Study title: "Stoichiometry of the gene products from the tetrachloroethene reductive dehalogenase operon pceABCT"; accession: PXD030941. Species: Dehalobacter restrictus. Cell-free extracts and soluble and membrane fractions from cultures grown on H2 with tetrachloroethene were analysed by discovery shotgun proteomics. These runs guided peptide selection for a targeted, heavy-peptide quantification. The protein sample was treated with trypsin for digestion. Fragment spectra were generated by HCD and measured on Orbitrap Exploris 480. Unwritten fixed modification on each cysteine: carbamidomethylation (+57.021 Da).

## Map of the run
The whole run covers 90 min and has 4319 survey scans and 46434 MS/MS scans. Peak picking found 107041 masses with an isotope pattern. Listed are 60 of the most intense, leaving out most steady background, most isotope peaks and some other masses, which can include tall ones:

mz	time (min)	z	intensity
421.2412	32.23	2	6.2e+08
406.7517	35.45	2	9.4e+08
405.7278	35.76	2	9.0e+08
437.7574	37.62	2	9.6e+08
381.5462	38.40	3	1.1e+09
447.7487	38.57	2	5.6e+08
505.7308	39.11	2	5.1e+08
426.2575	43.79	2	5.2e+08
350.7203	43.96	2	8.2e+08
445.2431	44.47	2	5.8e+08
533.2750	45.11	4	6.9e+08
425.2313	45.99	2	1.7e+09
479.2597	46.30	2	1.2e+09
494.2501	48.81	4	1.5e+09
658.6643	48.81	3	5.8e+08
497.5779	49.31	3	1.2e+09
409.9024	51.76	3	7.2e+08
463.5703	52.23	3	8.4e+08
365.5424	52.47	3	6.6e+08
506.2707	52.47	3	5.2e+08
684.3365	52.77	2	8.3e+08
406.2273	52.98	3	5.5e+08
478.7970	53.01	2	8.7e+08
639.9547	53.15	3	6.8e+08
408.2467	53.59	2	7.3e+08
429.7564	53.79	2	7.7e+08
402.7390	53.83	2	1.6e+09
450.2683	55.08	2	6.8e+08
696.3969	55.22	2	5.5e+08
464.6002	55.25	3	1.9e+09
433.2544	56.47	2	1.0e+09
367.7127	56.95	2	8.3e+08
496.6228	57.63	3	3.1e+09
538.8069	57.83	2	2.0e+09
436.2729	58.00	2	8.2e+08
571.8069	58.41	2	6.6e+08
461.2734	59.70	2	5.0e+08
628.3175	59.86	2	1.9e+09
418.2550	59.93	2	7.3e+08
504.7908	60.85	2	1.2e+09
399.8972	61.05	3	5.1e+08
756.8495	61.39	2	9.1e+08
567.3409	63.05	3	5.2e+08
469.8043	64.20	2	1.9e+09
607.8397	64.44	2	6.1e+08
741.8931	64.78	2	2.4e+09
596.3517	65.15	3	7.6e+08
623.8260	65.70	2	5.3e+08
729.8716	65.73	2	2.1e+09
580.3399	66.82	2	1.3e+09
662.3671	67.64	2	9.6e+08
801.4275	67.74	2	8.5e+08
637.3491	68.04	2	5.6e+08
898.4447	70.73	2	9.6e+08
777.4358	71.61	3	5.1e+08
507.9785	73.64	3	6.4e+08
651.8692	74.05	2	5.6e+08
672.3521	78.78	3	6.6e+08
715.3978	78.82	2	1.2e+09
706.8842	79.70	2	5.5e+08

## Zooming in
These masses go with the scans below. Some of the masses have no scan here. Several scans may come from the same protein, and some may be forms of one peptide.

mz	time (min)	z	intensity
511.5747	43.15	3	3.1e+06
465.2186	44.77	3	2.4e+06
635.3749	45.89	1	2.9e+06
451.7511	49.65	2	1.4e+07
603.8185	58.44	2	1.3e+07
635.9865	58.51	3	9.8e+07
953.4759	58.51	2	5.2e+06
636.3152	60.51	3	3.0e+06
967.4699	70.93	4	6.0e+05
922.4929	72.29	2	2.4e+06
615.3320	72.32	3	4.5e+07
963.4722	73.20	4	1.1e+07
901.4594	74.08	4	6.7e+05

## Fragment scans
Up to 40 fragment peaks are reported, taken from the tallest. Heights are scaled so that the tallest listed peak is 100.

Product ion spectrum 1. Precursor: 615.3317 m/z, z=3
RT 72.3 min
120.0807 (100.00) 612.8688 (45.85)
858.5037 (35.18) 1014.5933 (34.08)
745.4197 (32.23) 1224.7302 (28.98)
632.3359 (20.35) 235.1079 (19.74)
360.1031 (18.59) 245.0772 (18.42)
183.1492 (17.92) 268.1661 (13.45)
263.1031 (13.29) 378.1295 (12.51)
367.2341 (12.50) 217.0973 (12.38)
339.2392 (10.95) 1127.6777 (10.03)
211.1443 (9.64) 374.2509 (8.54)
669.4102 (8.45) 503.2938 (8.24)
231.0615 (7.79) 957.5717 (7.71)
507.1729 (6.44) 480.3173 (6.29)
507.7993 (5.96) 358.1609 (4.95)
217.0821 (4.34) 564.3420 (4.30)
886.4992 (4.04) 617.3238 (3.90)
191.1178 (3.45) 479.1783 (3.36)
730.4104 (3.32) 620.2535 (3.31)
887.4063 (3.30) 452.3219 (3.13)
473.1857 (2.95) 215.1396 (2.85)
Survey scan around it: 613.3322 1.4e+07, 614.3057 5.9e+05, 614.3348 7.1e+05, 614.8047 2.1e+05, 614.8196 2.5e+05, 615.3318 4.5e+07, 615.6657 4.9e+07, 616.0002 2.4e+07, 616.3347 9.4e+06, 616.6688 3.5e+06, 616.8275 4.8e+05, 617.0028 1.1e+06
Interpreted peaks: 374.2509 -> y3 +ARK; 503.2938 -> y4 +E; 632.3359 -> y5 +E; 745.4197 -> y6 +L; 858.5037 -> y7 +I; 957.5717 -> y8 +V; 1014.5933 -> y9 +G; 507.7993 -> y9 2+; 1127.6777 -> y10 +L; 564.3420 -> y10 2+; 1224.7302 -> y11 +P; 612.8688 -> y11 2+; 669.4102 -> y12 2+ +L; 263.1031 -> b2 +FD; 378.1295 -> b3 +D; 507.1729 -> b4 +E; 620.2535 -> b5 +L; 887.4063 -> b8 +PLG; 235.1079 -> a2; 479.1783 -> a4; 183.1492 -> internal LP-CO; 211.1443 -> internal LP; 217.0821 -> internal DE-CO; 231.0615 -> internal DD; 245.0772 -> internal DE; 268.1661 -> internal PLG; 358.1609 -> internal DEL; 360.1031 -> internal DDE; 367.2341 -> internal PLGV; 473.1857 -> internal DDEL; 480.3173 -> internal PLGVI; 120.0807 -> F immonium
Likeliest peptide: FDDELPLGVILEEARK (99%)

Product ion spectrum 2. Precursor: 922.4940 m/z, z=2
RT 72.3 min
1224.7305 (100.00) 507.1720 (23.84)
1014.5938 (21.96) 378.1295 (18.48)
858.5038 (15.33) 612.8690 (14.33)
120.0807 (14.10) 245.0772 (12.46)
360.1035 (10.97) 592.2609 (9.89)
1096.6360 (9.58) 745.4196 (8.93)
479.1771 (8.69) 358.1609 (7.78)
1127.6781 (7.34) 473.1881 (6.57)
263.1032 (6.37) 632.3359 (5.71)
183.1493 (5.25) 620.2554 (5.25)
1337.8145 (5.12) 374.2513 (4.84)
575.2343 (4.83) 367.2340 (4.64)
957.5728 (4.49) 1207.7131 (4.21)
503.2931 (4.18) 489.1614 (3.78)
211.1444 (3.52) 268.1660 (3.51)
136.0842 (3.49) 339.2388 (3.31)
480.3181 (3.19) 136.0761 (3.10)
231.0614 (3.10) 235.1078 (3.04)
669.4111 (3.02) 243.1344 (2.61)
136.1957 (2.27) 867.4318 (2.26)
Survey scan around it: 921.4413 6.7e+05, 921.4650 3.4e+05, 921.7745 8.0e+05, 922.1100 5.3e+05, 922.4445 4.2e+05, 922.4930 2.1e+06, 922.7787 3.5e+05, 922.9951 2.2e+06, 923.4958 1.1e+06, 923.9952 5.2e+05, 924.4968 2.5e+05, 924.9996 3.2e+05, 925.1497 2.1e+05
The same neutral mass as scan 1, in a different charge state and at about the same time. Recurring here: that scan's y6, y7, y8, y9, y10, y11, y11 2+ and y12 2+.
Interpreted peaks: 374.2513 -> y3 +ARK; 503.2931 -> y4 +E; 632.3359 -> y5 +E; 745.4196 -> y6 +L; 858.5038 -> y7 +I; 957.5728 -> y8 +V; 1014.5938 -> y9 +G; 1127.6781 -> y10 +L; 1224.7305 -> y11 +P; 612.8690 -> y11 2+; 1337.8145 -> y12 +L; 669.4111 -> y12 2+; 263.1032 -> b2 +FD; 378.1295 -> b3 +D; 507.1720 -> b4 +E; 620.2554 -> b5 +L; 1207.7131 -> y11-NH3; 489.1614 -> b4-H2O; 235.1078 -> a2; 479.1771 -> a4; 592.2609 -> a5; 183.1493 -> internal LP-CO; 211.1444 -> internal LP; 231.0614 -> internal DD; 243.1344 -> internal EL; 245.0772 -> internal DE; 268.1660 -> internal PLG; 358.1609 -> internal DEL; 360.1035 -> internal DDE; 367.2340 -> internal PLGV; 473.1881 -> internal DDEL; 480.3181 -> internal PLGVI; 120.0807 -> F immonium
Likeliest peptide: FDDELPLGVILEEARK (99%)

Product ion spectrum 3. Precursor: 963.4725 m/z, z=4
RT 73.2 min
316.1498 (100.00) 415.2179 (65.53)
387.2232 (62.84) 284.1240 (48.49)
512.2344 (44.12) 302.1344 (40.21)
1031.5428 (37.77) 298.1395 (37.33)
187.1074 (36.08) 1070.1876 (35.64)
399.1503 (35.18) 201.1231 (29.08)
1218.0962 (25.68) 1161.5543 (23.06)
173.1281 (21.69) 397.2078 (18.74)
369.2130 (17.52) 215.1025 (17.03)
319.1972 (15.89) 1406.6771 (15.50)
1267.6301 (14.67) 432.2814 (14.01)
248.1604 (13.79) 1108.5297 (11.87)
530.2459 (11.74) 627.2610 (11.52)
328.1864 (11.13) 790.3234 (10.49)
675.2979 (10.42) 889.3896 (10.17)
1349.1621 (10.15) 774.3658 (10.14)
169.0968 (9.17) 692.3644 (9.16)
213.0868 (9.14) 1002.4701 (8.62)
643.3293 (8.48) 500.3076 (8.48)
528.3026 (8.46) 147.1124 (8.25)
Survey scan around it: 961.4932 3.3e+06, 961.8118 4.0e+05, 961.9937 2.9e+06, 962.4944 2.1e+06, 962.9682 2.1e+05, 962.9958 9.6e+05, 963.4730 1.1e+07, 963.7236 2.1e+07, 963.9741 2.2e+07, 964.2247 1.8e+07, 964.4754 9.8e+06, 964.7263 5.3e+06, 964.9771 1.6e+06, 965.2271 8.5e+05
Interpreted peaks: 147.1124 -> y1 +K; 248.1604 -> y2 +T; 319.1972 -> y3 +A; 432.2814 -> y4 +I; 692.3644 -> y6 +ME; 1031.5428 -> y9 +PEI; 1161.5543 -> y21 2+; 1218.0962 -> y22 2+ +I; 1267.6301 -> y23 2+ +V; 1349.1621 -> y24 2+ +Y; 1406.6771 -> y25 2+ +D; 1070.1876 -> y29 3+; 1108.5297 -> y30 3+ +D; 201.1231 -> b2 +IS; 316.1498 -> b3 +D; 415.2179 -> b4 +V; 528.3026 -> b5 +I; 643.3293 -> b6 +D; 298.1395 -> b3-H2O; 397.2078 -> b4-H2O; 173.1281 -> a2; 387.2232 -> a4; 500.3076 -> a5; 169.0968 -> internal PA; 187.1074 -> internal DV-CO; 213.0868 -> internal DP; 215.1025 -> internal DV; 284.1240 -> internal DPA; 302.1344 -> internal SDV; 328.1864 -> internal DVI; 399.1503 -> internal DPAD; 512.2344 -> internal PADID; 675.2979 -> internal PADIDY
Likeliest peptide: ISDVIDPADIDYVISNHVEQDHSGSLPEIMEIATK (90%)

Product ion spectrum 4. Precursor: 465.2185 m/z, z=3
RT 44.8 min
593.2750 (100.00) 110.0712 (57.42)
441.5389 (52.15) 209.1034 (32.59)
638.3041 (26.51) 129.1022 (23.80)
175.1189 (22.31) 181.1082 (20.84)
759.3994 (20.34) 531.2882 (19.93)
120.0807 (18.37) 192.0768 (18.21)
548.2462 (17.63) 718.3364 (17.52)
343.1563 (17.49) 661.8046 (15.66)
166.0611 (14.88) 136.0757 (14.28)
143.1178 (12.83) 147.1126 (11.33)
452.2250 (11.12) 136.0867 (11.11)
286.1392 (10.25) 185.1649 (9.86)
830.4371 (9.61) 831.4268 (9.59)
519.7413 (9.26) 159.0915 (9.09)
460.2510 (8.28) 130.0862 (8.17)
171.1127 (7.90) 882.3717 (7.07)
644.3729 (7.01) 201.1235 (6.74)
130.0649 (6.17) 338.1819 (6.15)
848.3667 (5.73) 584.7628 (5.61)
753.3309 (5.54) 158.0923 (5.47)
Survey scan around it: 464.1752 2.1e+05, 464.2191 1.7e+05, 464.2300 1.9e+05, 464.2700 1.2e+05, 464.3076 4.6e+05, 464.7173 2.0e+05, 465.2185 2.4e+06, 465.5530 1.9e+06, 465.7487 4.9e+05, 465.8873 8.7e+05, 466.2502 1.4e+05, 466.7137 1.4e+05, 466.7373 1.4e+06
Interpreted peaks: 175.1189 -> y1 +R; 338.1819 -> y2 +Y; 452.2250 -> y3 +N; 638.3041 -> y4 +W; 753.3309 -> y5 +D; 882.3717 -> y6 +E; 519.7413 -> y7 2+ +R; 593.2750 -> y8 2+ +F; 661.8046 -> y9 2+ +H; 441.5389 -> y9 3+; 209.1034 -> b2 +AH; 158.0923 -> y1-NH3; 584.7628 -> y8-NH3 2+; 181.1082 -> a2; 548.2462 -> internal FRED; 110.0712 -> H immonium; 120.0807 -> F immonium; 136.0757 -> Y immonium; 159.0915 -> W immonium
Likeliest peptide: AHFREDWNYR (99%)

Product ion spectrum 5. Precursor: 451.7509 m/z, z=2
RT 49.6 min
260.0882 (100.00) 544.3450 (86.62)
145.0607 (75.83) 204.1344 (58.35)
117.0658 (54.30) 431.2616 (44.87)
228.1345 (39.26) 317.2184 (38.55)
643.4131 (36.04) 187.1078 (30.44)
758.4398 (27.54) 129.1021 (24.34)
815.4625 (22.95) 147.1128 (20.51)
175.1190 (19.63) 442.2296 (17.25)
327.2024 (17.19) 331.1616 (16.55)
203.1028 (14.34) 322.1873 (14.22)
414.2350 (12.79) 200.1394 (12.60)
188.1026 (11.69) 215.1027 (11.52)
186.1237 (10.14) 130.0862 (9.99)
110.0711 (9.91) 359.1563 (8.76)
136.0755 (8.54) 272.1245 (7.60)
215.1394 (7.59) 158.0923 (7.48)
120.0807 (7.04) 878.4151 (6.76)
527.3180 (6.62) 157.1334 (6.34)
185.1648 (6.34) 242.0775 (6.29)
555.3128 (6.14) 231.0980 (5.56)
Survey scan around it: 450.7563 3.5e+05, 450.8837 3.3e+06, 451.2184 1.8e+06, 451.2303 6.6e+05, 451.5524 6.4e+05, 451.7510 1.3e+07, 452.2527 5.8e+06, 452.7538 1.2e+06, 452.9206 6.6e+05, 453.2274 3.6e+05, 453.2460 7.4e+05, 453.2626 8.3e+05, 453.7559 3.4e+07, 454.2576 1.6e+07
Interpreted peaks: 147.1128 -> y1 +K; 204.1344 -> y2 +G; 317.2184 -> y3 +I; 431.2616 -> y4 +N; 544.3450 -> y5 +L; 643.4131 -> y6 +V; 758.4398 -> y7 +D; 815.4625 -> y8 +G; 145.0607 -> b2 +SG; 260.0882 -> b3 +D; 359.1563 -> b4 +V; 129.1021 -> y1-H2O; 130.0862 -> y1-NH3; 186.1237 -> y2-H2O; 187.1078 -> y2-NH3; 414.2350 -> y4-NH3; 527.3180 -> y5-NH3; 242.0775 -> b3-H2O; 117.0658 -> a2; 331.1616 -> a4; 200.1394 -> internal LN-CO; 215.1027 -> internal DV; 228.1345 -> internal LN; 272.1245 -> internal GDV; 327.2024 -> internal VLN; 442.2296 -> internal DVLN
Likeliest peptide: SGDVLNIGK (99%)

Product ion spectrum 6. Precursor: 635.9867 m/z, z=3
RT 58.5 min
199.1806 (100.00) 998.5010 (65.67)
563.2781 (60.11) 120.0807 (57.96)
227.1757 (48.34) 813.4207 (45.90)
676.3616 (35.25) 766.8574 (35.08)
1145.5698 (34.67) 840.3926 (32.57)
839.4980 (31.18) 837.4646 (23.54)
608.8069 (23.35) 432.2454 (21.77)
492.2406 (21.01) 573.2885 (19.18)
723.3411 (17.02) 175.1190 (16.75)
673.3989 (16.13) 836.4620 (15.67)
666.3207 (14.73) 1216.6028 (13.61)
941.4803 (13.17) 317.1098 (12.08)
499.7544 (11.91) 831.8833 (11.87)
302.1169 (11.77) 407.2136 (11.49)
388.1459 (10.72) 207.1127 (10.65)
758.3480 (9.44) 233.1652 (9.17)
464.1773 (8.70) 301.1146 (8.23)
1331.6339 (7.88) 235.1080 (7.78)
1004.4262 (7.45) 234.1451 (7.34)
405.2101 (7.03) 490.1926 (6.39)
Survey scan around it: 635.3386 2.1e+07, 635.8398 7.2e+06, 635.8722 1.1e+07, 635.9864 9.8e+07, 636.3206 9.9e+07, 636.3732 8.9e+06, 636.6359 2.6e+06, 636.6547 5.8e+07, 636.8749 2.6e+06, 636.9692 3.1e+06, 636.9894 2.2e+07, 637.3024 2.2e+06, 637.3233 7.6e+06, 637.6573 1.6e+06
Interpreted peaks: 175.1190 -> y1 +R; 405.2101 -> y3 +TE; 492.2406 -> y4 +S; 563.2781 -> y5 +A; 676.3616 -> y6 +I; 813.4207 -> y7 +H; 407.2136 -> y7 2+; 941.4803 -> y8 +Q; 998.5010 -> y9 +G; 499.7544 -> y9 2+; 1145.5698 -> y10 +F; 573.2885 -> y10 2+; 1216.6028 -> y11 +A; 608.8069 -> y11 2+; 1331.6339 -> y12 +D; 666.3207 -> y12 2+; 723.3411 -> y13 2+ +N; 766.8574 -> y14 2+ +S; 840.3926 -> y15 2+ +F; 227.1757 -> b2 +IL; 758.3480 -> y14-NH3 2+; 831.8833 -> y15-NH3 2+; 199.1806 -> a2; 207.1127 -> internal FS-CO; 235.1080 -> internal FS; 301.1146 -> internal NDA; 317.1098 -> internal SND; 388.1459 -> internal SNDA; 464.1773 -> internal FSND; 120.0807 -> F immonium
Likeliest peptide: ILFSNDAFGQHIASTER (99%)

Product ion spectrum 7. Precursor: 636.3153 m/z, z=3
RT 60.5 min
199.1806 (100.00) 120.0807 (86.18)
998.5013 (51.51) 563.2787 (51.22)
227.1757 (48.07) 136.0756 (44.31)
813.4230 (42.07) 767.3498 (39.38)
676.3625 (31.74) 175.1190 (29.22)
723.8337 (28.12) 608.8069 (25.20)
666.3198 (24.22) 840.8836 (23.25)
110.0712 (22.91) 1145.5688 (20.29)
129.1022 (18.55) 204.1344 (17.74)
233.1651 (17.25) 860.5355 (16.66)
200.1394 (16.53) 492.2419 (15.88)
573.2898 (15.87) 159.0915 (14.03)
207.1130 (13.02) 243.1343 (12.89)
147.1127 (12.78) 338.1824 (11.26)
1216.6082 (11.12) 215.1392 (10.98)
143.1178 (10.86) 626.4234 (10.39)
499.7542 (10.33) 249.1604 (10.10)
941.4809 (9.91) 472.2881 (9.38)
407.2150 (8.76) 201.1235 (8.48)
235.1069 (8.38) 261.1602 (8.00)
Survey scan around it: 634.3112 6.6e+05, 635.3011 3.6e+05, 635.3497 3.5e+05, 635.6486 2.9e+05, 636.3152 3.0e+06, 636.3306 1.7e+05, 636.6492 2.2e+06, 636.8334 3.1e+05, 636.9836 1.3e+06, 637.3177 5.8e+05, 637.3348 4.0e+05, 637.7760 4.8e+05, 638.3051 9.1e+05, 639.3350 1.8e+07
Against scan 6, this peptide measures about 0.99 Da heavier. Recurring here: that scan's y8, y9, y9 2+, y10, y10 2+, y11, y11 2+ and y12 2+. Shifted by that mass, divided by the ion's charge: that scan's y13 2+ to 723.8337, y14 2+ to 767.3498, y15 2+ to 840.8836.
Interpreted peaks: 175.1190 -> y1 +R; 492.2419 -> y4 +STE; 563.2787 -> y5 +A; 676.3625 -> y6 +I; 813.4230 -> y7 +H; 407.2150 -> y7 2+; 941.4809 -> y8 +Q; 998.5013 -> y9 +G; 499.7542 -> y9 2+; 1145.5688 -> y10 +F; 573.2898 -> y10 2+; 1216.6082 -> y11 +A; 608.8069 -> y11 2+; 666.3198 -> y12 2+ +D; 723.8337 -> y13 2+ +N[Deamidated]; 767.3498 -> y14 2+ +S; 840.8836 -> y15 2+ +F; 227.1757 -> b2 +IL; 199.1806 -> a2; 207.1130 -> internal FS-CO; 233.1651 -> internal LF-CO; 235.1069 -> internal FS; 261.1602 -> internal LF; 110.0712 -> H immonium; 120.0807 -> F immonium
Likeliest peptide: ILFSN[Deamidated]DAFGQHIASTER (99%)

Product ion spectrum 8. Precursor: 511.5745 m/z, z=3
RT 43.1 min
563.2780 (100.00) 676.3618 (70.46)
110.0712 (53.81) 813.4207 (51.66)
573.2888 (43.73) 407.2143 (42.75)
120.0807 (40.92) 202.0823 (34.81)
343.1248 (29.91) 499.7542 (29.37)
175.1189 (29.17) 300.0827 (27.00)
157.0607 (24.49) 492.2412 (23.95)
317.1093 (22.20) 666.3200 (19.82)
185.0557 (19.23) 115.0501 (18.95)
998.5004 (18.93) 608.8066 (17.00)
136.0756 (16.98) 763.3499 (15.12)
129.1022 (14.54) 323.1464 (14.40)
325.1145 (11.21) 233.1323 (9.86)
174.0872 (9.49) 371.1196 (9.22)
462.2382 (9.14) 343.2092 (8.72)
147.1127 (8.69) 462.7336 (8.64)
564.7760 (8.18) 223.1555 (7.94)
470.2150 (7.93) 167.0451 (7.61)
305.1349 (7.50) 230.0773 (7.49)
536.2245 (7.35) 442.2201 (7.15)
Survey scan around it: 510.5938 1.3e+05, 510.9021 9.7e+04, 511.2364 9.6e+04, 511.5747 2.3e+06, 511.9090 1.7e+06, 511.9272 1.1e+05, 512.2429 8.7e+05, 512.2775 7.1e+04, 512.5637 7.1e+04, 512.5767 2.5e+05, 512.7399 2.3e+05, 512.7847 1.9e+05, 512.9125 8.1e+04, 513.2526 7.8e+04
Compared with scan 6, this peptide measures about 373.24 Da lighter. Shared peaks include scan 6's y6, y7, y7 2+, y9, y9 2+, y10 2+, y11 2+ and y12 2+.
Interpreted peaks: 175.1189 -> y1 +R; 492.2412 -> y4 +STE; 563.2780 -> y5 +A; 676.3618 -> y6 +I; 813.4207 -> y7 +H; 407.2143 -> y7 2+; 998.5004 -> y9 +GQ; 499.7542 -> y9 2+; 573.2888 -> y10 2+ +F; 608.8066 -> y11 2+ +A; 666.3200 -> y12 2+ +D; 202.0823 -> b2 +SN; 317.1093 -> b3 +D; 462.2382 -> y8-H2O 2+; 462.7336 -> y8-NH3 2+; 564.7760 -> y10-NH3 2+; 185.0557 -> b2-NH3; 300.0827 -> b3-NH3; 371.1196 -> b4-NH3; 174.0872 -> a2; 230.0773 -> internal ND; 323.1464 -> internal GQH; 470.2150 -> internal FGQH; 110.0712 -> H immonium; 120.0807 -> F immonium
Likeliest peptide: SNDAFGQHIASTER (99%)

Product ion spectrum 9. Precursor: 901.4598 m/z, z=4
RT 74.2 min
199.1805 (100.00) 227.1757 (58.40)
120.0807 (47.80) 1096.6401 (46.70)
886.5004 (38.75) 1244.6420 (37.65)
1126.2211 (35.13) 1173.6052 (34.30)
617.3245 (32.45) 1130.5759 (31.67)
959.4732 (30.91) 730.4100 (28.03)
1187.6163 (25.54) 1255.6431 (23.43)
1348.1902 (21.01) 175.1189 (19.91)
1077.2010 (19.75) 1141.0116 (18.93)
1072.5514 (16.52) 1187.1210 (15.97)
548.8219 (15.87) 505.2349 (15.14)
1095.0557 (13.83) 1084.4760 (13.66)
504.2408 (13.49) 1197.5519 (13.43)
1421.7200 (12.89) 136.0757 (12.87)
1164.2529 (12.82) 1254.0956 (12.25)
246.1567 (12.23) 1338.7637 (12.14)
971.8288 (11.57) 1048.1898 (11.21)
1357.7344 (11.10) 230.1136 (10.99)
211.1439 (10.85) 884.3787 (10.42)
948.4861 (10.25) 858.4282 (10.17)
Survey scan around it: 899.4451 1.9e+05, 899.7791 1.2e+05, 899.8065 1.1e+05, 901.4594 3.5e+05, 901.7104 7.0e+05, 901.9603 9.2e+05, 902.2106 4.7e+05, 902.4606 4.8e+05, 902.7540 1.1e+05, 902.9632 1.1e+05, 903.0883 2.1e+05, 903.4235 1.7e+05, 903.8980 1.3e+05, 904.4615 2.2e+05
Compared with scan 6, this peptide measures about 1696.87 Da heavier. The peaks in common include that scan's b2 and y1. Moved by the same mass, divided by the ion's charge: scan 6's y7 2+ to 1255.6431 (y22 2+ here), y9 2+ to 1348.1902 (y24 2+ here), y10 2+ to 1421.7200 (y25 2+ here).
Interpreted peaks: 175.1189 -> y1 +R; 246.1567 -> y2 +A; 504.2408 -> y4 +EE; 617.3245 -> y5 +L; 730.4100 -> y6 +I; 886.5004 -> y8 +GV; 1096.6401 -> y10 +PL; 548.8219 -> y10 2+; 1338.7637 -> y12 +EL; 1095.0557 -> y19 2+; 1130.5759 -> y20 2+ +A; 1187.1210 -> y21 2+ +I; 1255.6431 -> y22 2+ +H; 1348.1902 -> y24 2+ +GQ; 1421.7200 -> y25 2+ +F; 971.8288 -> y26 3+ +A; 1048.1898 -> y28 3+ +ND; 1077.2010 -> y29 3+ +S; 1126.2211 -> y30 3+ +F; 227.1757 -> b2 +IL; 1197.5519 -> b21 2+; 1254.0956 -> b22 2+ +L; 199.1805 -> a2; 211.1439 -> internal LP; 120.0807 -> F immonium; 1187.6163 -> y21 2+ isotope
Likeliest peptide: ILFSNDAFGQHIASTERFDDELPLGVILEEAR (99%)
Probable co-eluting peptide: ESQTLATITFQNFFR [z=2] - 858.4282 -> y6; 959.4732 -> y7; 1072.5514 -> y8; 1173.6052 -> y9; 1244.6420 -> y10; 1357.7344 -> y11

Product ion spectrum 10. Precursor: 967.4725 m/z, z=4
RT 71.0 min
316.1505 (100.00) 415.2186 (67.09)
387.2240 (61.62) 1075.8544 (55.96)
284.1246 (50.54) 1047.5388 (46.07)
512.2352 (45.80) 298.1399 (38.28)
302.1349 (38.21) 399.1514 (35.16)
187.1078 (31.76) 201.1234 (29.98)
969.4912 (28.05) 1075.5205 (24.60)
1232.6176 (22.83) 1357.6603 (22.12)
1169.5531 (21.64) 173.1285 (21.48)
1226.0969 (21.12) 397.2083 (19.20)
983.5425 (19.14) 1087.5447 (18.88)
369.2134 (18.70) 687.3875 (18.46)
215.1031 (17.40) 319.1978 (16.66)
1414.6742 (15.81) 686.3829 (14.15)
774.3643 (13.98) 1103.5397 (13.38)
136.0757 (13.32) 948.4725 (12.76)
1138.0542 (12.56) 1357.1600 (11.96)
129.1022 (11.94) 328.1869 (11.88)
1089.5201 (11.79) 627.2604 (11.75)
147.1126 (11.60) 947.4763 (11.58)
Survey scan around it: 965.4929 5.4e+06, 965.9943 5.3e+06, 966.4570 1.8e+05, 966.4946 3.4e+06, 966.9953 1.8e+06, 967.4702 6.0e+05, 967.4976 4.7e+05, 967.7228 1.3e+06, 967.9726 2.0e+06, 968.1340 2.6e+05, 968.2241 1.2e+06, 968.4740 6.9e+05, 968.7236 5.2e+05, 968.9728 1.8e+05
Compared with scan 3, this peptide measures about 16.00 Da heavier. Shared peaks include scan 3's b2, b3, b4, y1 and y3. Moved by the same mass, divided by the ion's charge: that scan's y9 to 1047.5388, y21 2+ to 1169.5531, y22 2+ to 1226.0969, y24 2+ to 1357.1600, y25 2+ to 1414.6742.
Interpreted peaks: 147.1126 -> y1 +K; 319.1978 -> y3 +AT; 1047.5388 -> y9; 1169.5531 -> y21 2+; 1226.0969 -> y22 2+ +I; 1357.1600 -> y24 2+ +YV; 1414.6742 -> y25 2+ +D; 1075.5205 -> y29 3+; 201.1234 -> b2 +IS; 316.1505 -> b3 +D; 415.2186 -> b4 +V; 129.1022 -> y1-H2O; 983.5425 -> y9-CH4SO; 298.1399 -> b3-H2O; 397.2083 -> b4-H2O; 1103.5397 -> b20-H2O 2+; 173.1285 -> a2; 387.2240 -> a4; 187.1078 -> internal DV-CO; 215.1031 -> internal DV; 284.1246 -> internal DPA; 302.1349 -> internal SDV; 328.1869 -> internal DVI; 399.1514 -> internal DPAD; 512.2352 -> internal PADID; 136.0757 -> Y immonium; 1075.8544 -> y29 3+ isotope; 1357.6603 -> y24 2+ isotope
Likeliest peptide: ISDVIDPADIDYVISNHVEQDHSGSLPEIM[Oxidation]EIATK (90%)

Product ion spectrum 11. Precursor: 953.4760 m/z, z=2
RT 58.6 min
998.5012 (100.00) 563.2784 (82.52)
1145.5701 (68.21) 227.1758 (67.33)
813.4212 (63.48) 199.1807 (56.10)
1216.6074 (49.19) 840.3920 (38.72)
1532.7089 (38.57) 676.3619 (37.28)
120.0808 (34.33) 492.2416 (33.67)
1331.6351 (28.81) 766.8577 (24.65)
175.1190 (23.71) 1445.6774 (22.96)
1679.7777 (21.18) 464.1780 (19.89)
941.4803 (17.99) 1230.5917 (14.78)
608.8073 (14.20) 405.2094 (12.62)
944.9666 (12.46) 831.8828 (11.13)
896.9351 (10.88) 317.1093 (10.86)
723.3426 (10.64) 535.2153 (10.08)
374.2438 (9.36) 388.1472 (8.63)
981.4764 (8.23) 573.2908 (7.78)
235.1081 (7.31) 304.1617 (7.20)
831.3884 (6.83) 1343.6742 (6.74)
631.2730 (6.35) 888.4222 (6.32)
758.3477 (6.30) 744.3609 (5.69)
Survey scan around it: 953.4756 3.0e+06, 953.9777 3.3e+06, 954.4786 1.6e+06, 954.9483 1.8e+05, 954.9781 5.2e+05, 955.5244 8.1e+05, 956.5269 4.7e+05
The same neutral mass as scan 6, in a different charge state and at about the same time. The peaks in common include that scan's y10, y10 2+, y11, y11 2+, y12, y13 2+, y14 2+ and y15 2+.
Interpreted peaks: 175.1190 -> y1 +R; 304.1617 -> y2 +E; 405.2094 -> y3 +T; 492.2416 -> y4 +S; 563.2784 -> y5 +A; 676.3619 -> y6 +I; 813.4212 -> y7 +H; 941.4803 -> y8 +Q; 998.5012 -> y9 +G; 1145.5701 -> y10 +F; 573.2908 -> y10 2+; 1216.6074 -> y11 +A; 608.8073 -> y11 2+; 1331.6351 -> y12 +D; 1445.6774 -> y13 +N; 723.3426 -> y13 2+; 1532.7089 -> y14 +S; 766.8577 -> y14 2+; 1679.7777 -> y15 +F; 840.3920 -> y15 2+; 896.9351 -> y16 2+ +L; 227.1758 -> b2 +IL; 374.2438 -> b3 +F; 1230.5917 -> b11; 1343.6742 -> b12 +I; 981.4764 -> y9-NH3; 758.3477 -> y14-NH3 2+; 831.3884 -> y15-H2O 2+; 831.8828 -> y15-NH3 2+; 888.4222 -> y16-NH3 2+; 744.3609 -> b7-NH3; 199.1807 -> a2; 944.9666 -> prec-NH3 2+; 235.1081 -> internal FS; 317.1093 -> internal SND; 388.1472 -> internal SNDA; 464.1780 -> internal FSND; 120.0808 -> F immonium
Likeliest peptide: ILFSNDAFGQHIASTER (99%)

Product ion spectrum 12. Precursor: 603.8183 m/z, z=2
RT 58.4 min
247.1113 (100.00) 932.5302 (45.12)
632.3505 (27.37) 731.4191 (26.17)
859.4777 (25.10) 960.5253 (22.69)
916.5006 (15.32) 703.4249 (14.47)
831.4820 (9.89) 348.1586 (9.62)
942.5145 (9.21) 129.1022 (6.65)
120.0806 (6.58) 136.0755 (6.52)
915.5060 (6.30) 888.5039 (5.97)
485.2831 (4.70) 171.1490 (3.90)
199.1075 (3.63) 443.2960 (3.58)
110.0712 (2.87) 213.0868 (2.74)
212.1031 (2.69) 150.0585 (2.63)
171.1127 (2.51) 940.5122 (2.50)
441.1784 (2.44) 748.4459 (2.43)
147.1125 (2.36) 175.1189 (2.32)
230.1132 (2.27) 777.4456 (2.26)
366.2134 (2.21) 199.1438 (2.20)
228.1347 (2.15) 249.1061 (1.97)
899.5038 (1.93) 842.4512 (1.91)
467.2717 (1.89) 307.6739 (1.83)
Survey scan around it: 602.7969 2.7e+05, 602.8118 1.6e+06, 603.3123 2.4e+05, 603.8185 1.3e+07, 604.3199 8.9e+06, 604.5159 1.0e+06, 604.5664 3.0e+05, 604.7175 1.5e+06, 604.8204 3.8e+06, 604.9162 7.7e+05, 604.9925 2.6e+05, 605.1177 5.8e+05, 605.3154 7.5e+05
Interpreted peaks: 150.0585 -> y1 +M; 247.1113 -> y2 +P; 348.1586 -> y3 +T; 485.2831 -> b4; 632.3505 -> b5 +F; 731.4191 -> b6 +V; 366.2134 -> b6 2+; 859.4777 -> b7 +Q; 960.5253 -> b8 +T; 467.2717 -> b4-H2O; 307.6739 -> b5-H2O 2+; 842.4512 -> b7-NH3; 942.5145 -> b8-H2O; 703.4249 -> a6; 831.4820 -> a7; 932.5302 -> a8; 171.1127 -> internal TP-CO; 199.1075 -> internal TP; 212.1031 -> internal QT-H2O; 228.1347 -> internal NL; 230.1132 -> internal QT; 120.0806 -> F immonium
Likeliest peptide: RNLTFVQTPM (99%)

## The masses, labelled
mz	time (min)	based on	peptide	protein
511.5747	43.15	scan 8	SNDAFGQHIASTER	MBL fold metallo-hydrolase (A0A857DI53)
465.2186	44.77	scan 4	AHFREDWNYR	MBL fold metallo-hydrolase (A0A857DI53)
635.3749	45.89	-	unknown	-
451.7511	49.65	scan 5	SGDVLNIGK	MBL fold metallo-hydrolase (A0A857DI53)
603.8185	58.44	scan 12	RNLTFVQTPM	MBL fold metallo-hydrolase (A0A857DI53)
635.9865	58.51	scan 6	ILFSNDAFGQHIASTER	MBL fold metallo-hydrolase (A0A857DI53)
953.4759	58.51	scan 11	ILFSNDAFGQHIASTER	MBL fold metallo-hydrolase (A0A857DI53)
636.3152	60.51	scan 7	ILFSN[Deamidated]DAFGQHIASTER	MBL fold metallo-hydrolase (A0A857DI53)
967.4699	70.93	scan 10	ISDVIDPADIDYVISNHVEQDHSGSLPEIM[Oxidation]EIATK	MBL fold metallo-hydrolase (A0A857DI53)
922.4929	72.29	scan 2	FDDELPLGVILEEARK	MBL fold metallo-hydrolase (A0A857DI53)
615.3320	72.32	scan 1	FDDELPLGVILEEARK	MBL fold metallo-hydrolase (A0A857DI53)
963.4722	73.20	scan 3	ISDVIDPADIDYVISNHVEQDHSGSLPEIMEIATK	MBL fold metallo-hydrolase (A0A857DI53)
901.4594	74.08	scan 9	ILFSNDAFGQHIASTERFDDELPLGVILEEAR	MBL fold metallo-hydrolase (A0A857DI53)

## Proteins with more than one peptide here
- Scans 1, 2, 3, 4, 5, 6, 7, 8, 9, 10, 11 and 12: 8 peptides of MBL fold metallo-hydrolase (GQ588_04805, A0A857DI53). These scans cover residues 65-99, 114-123, 127-145 and 161-193 of its 390 residues.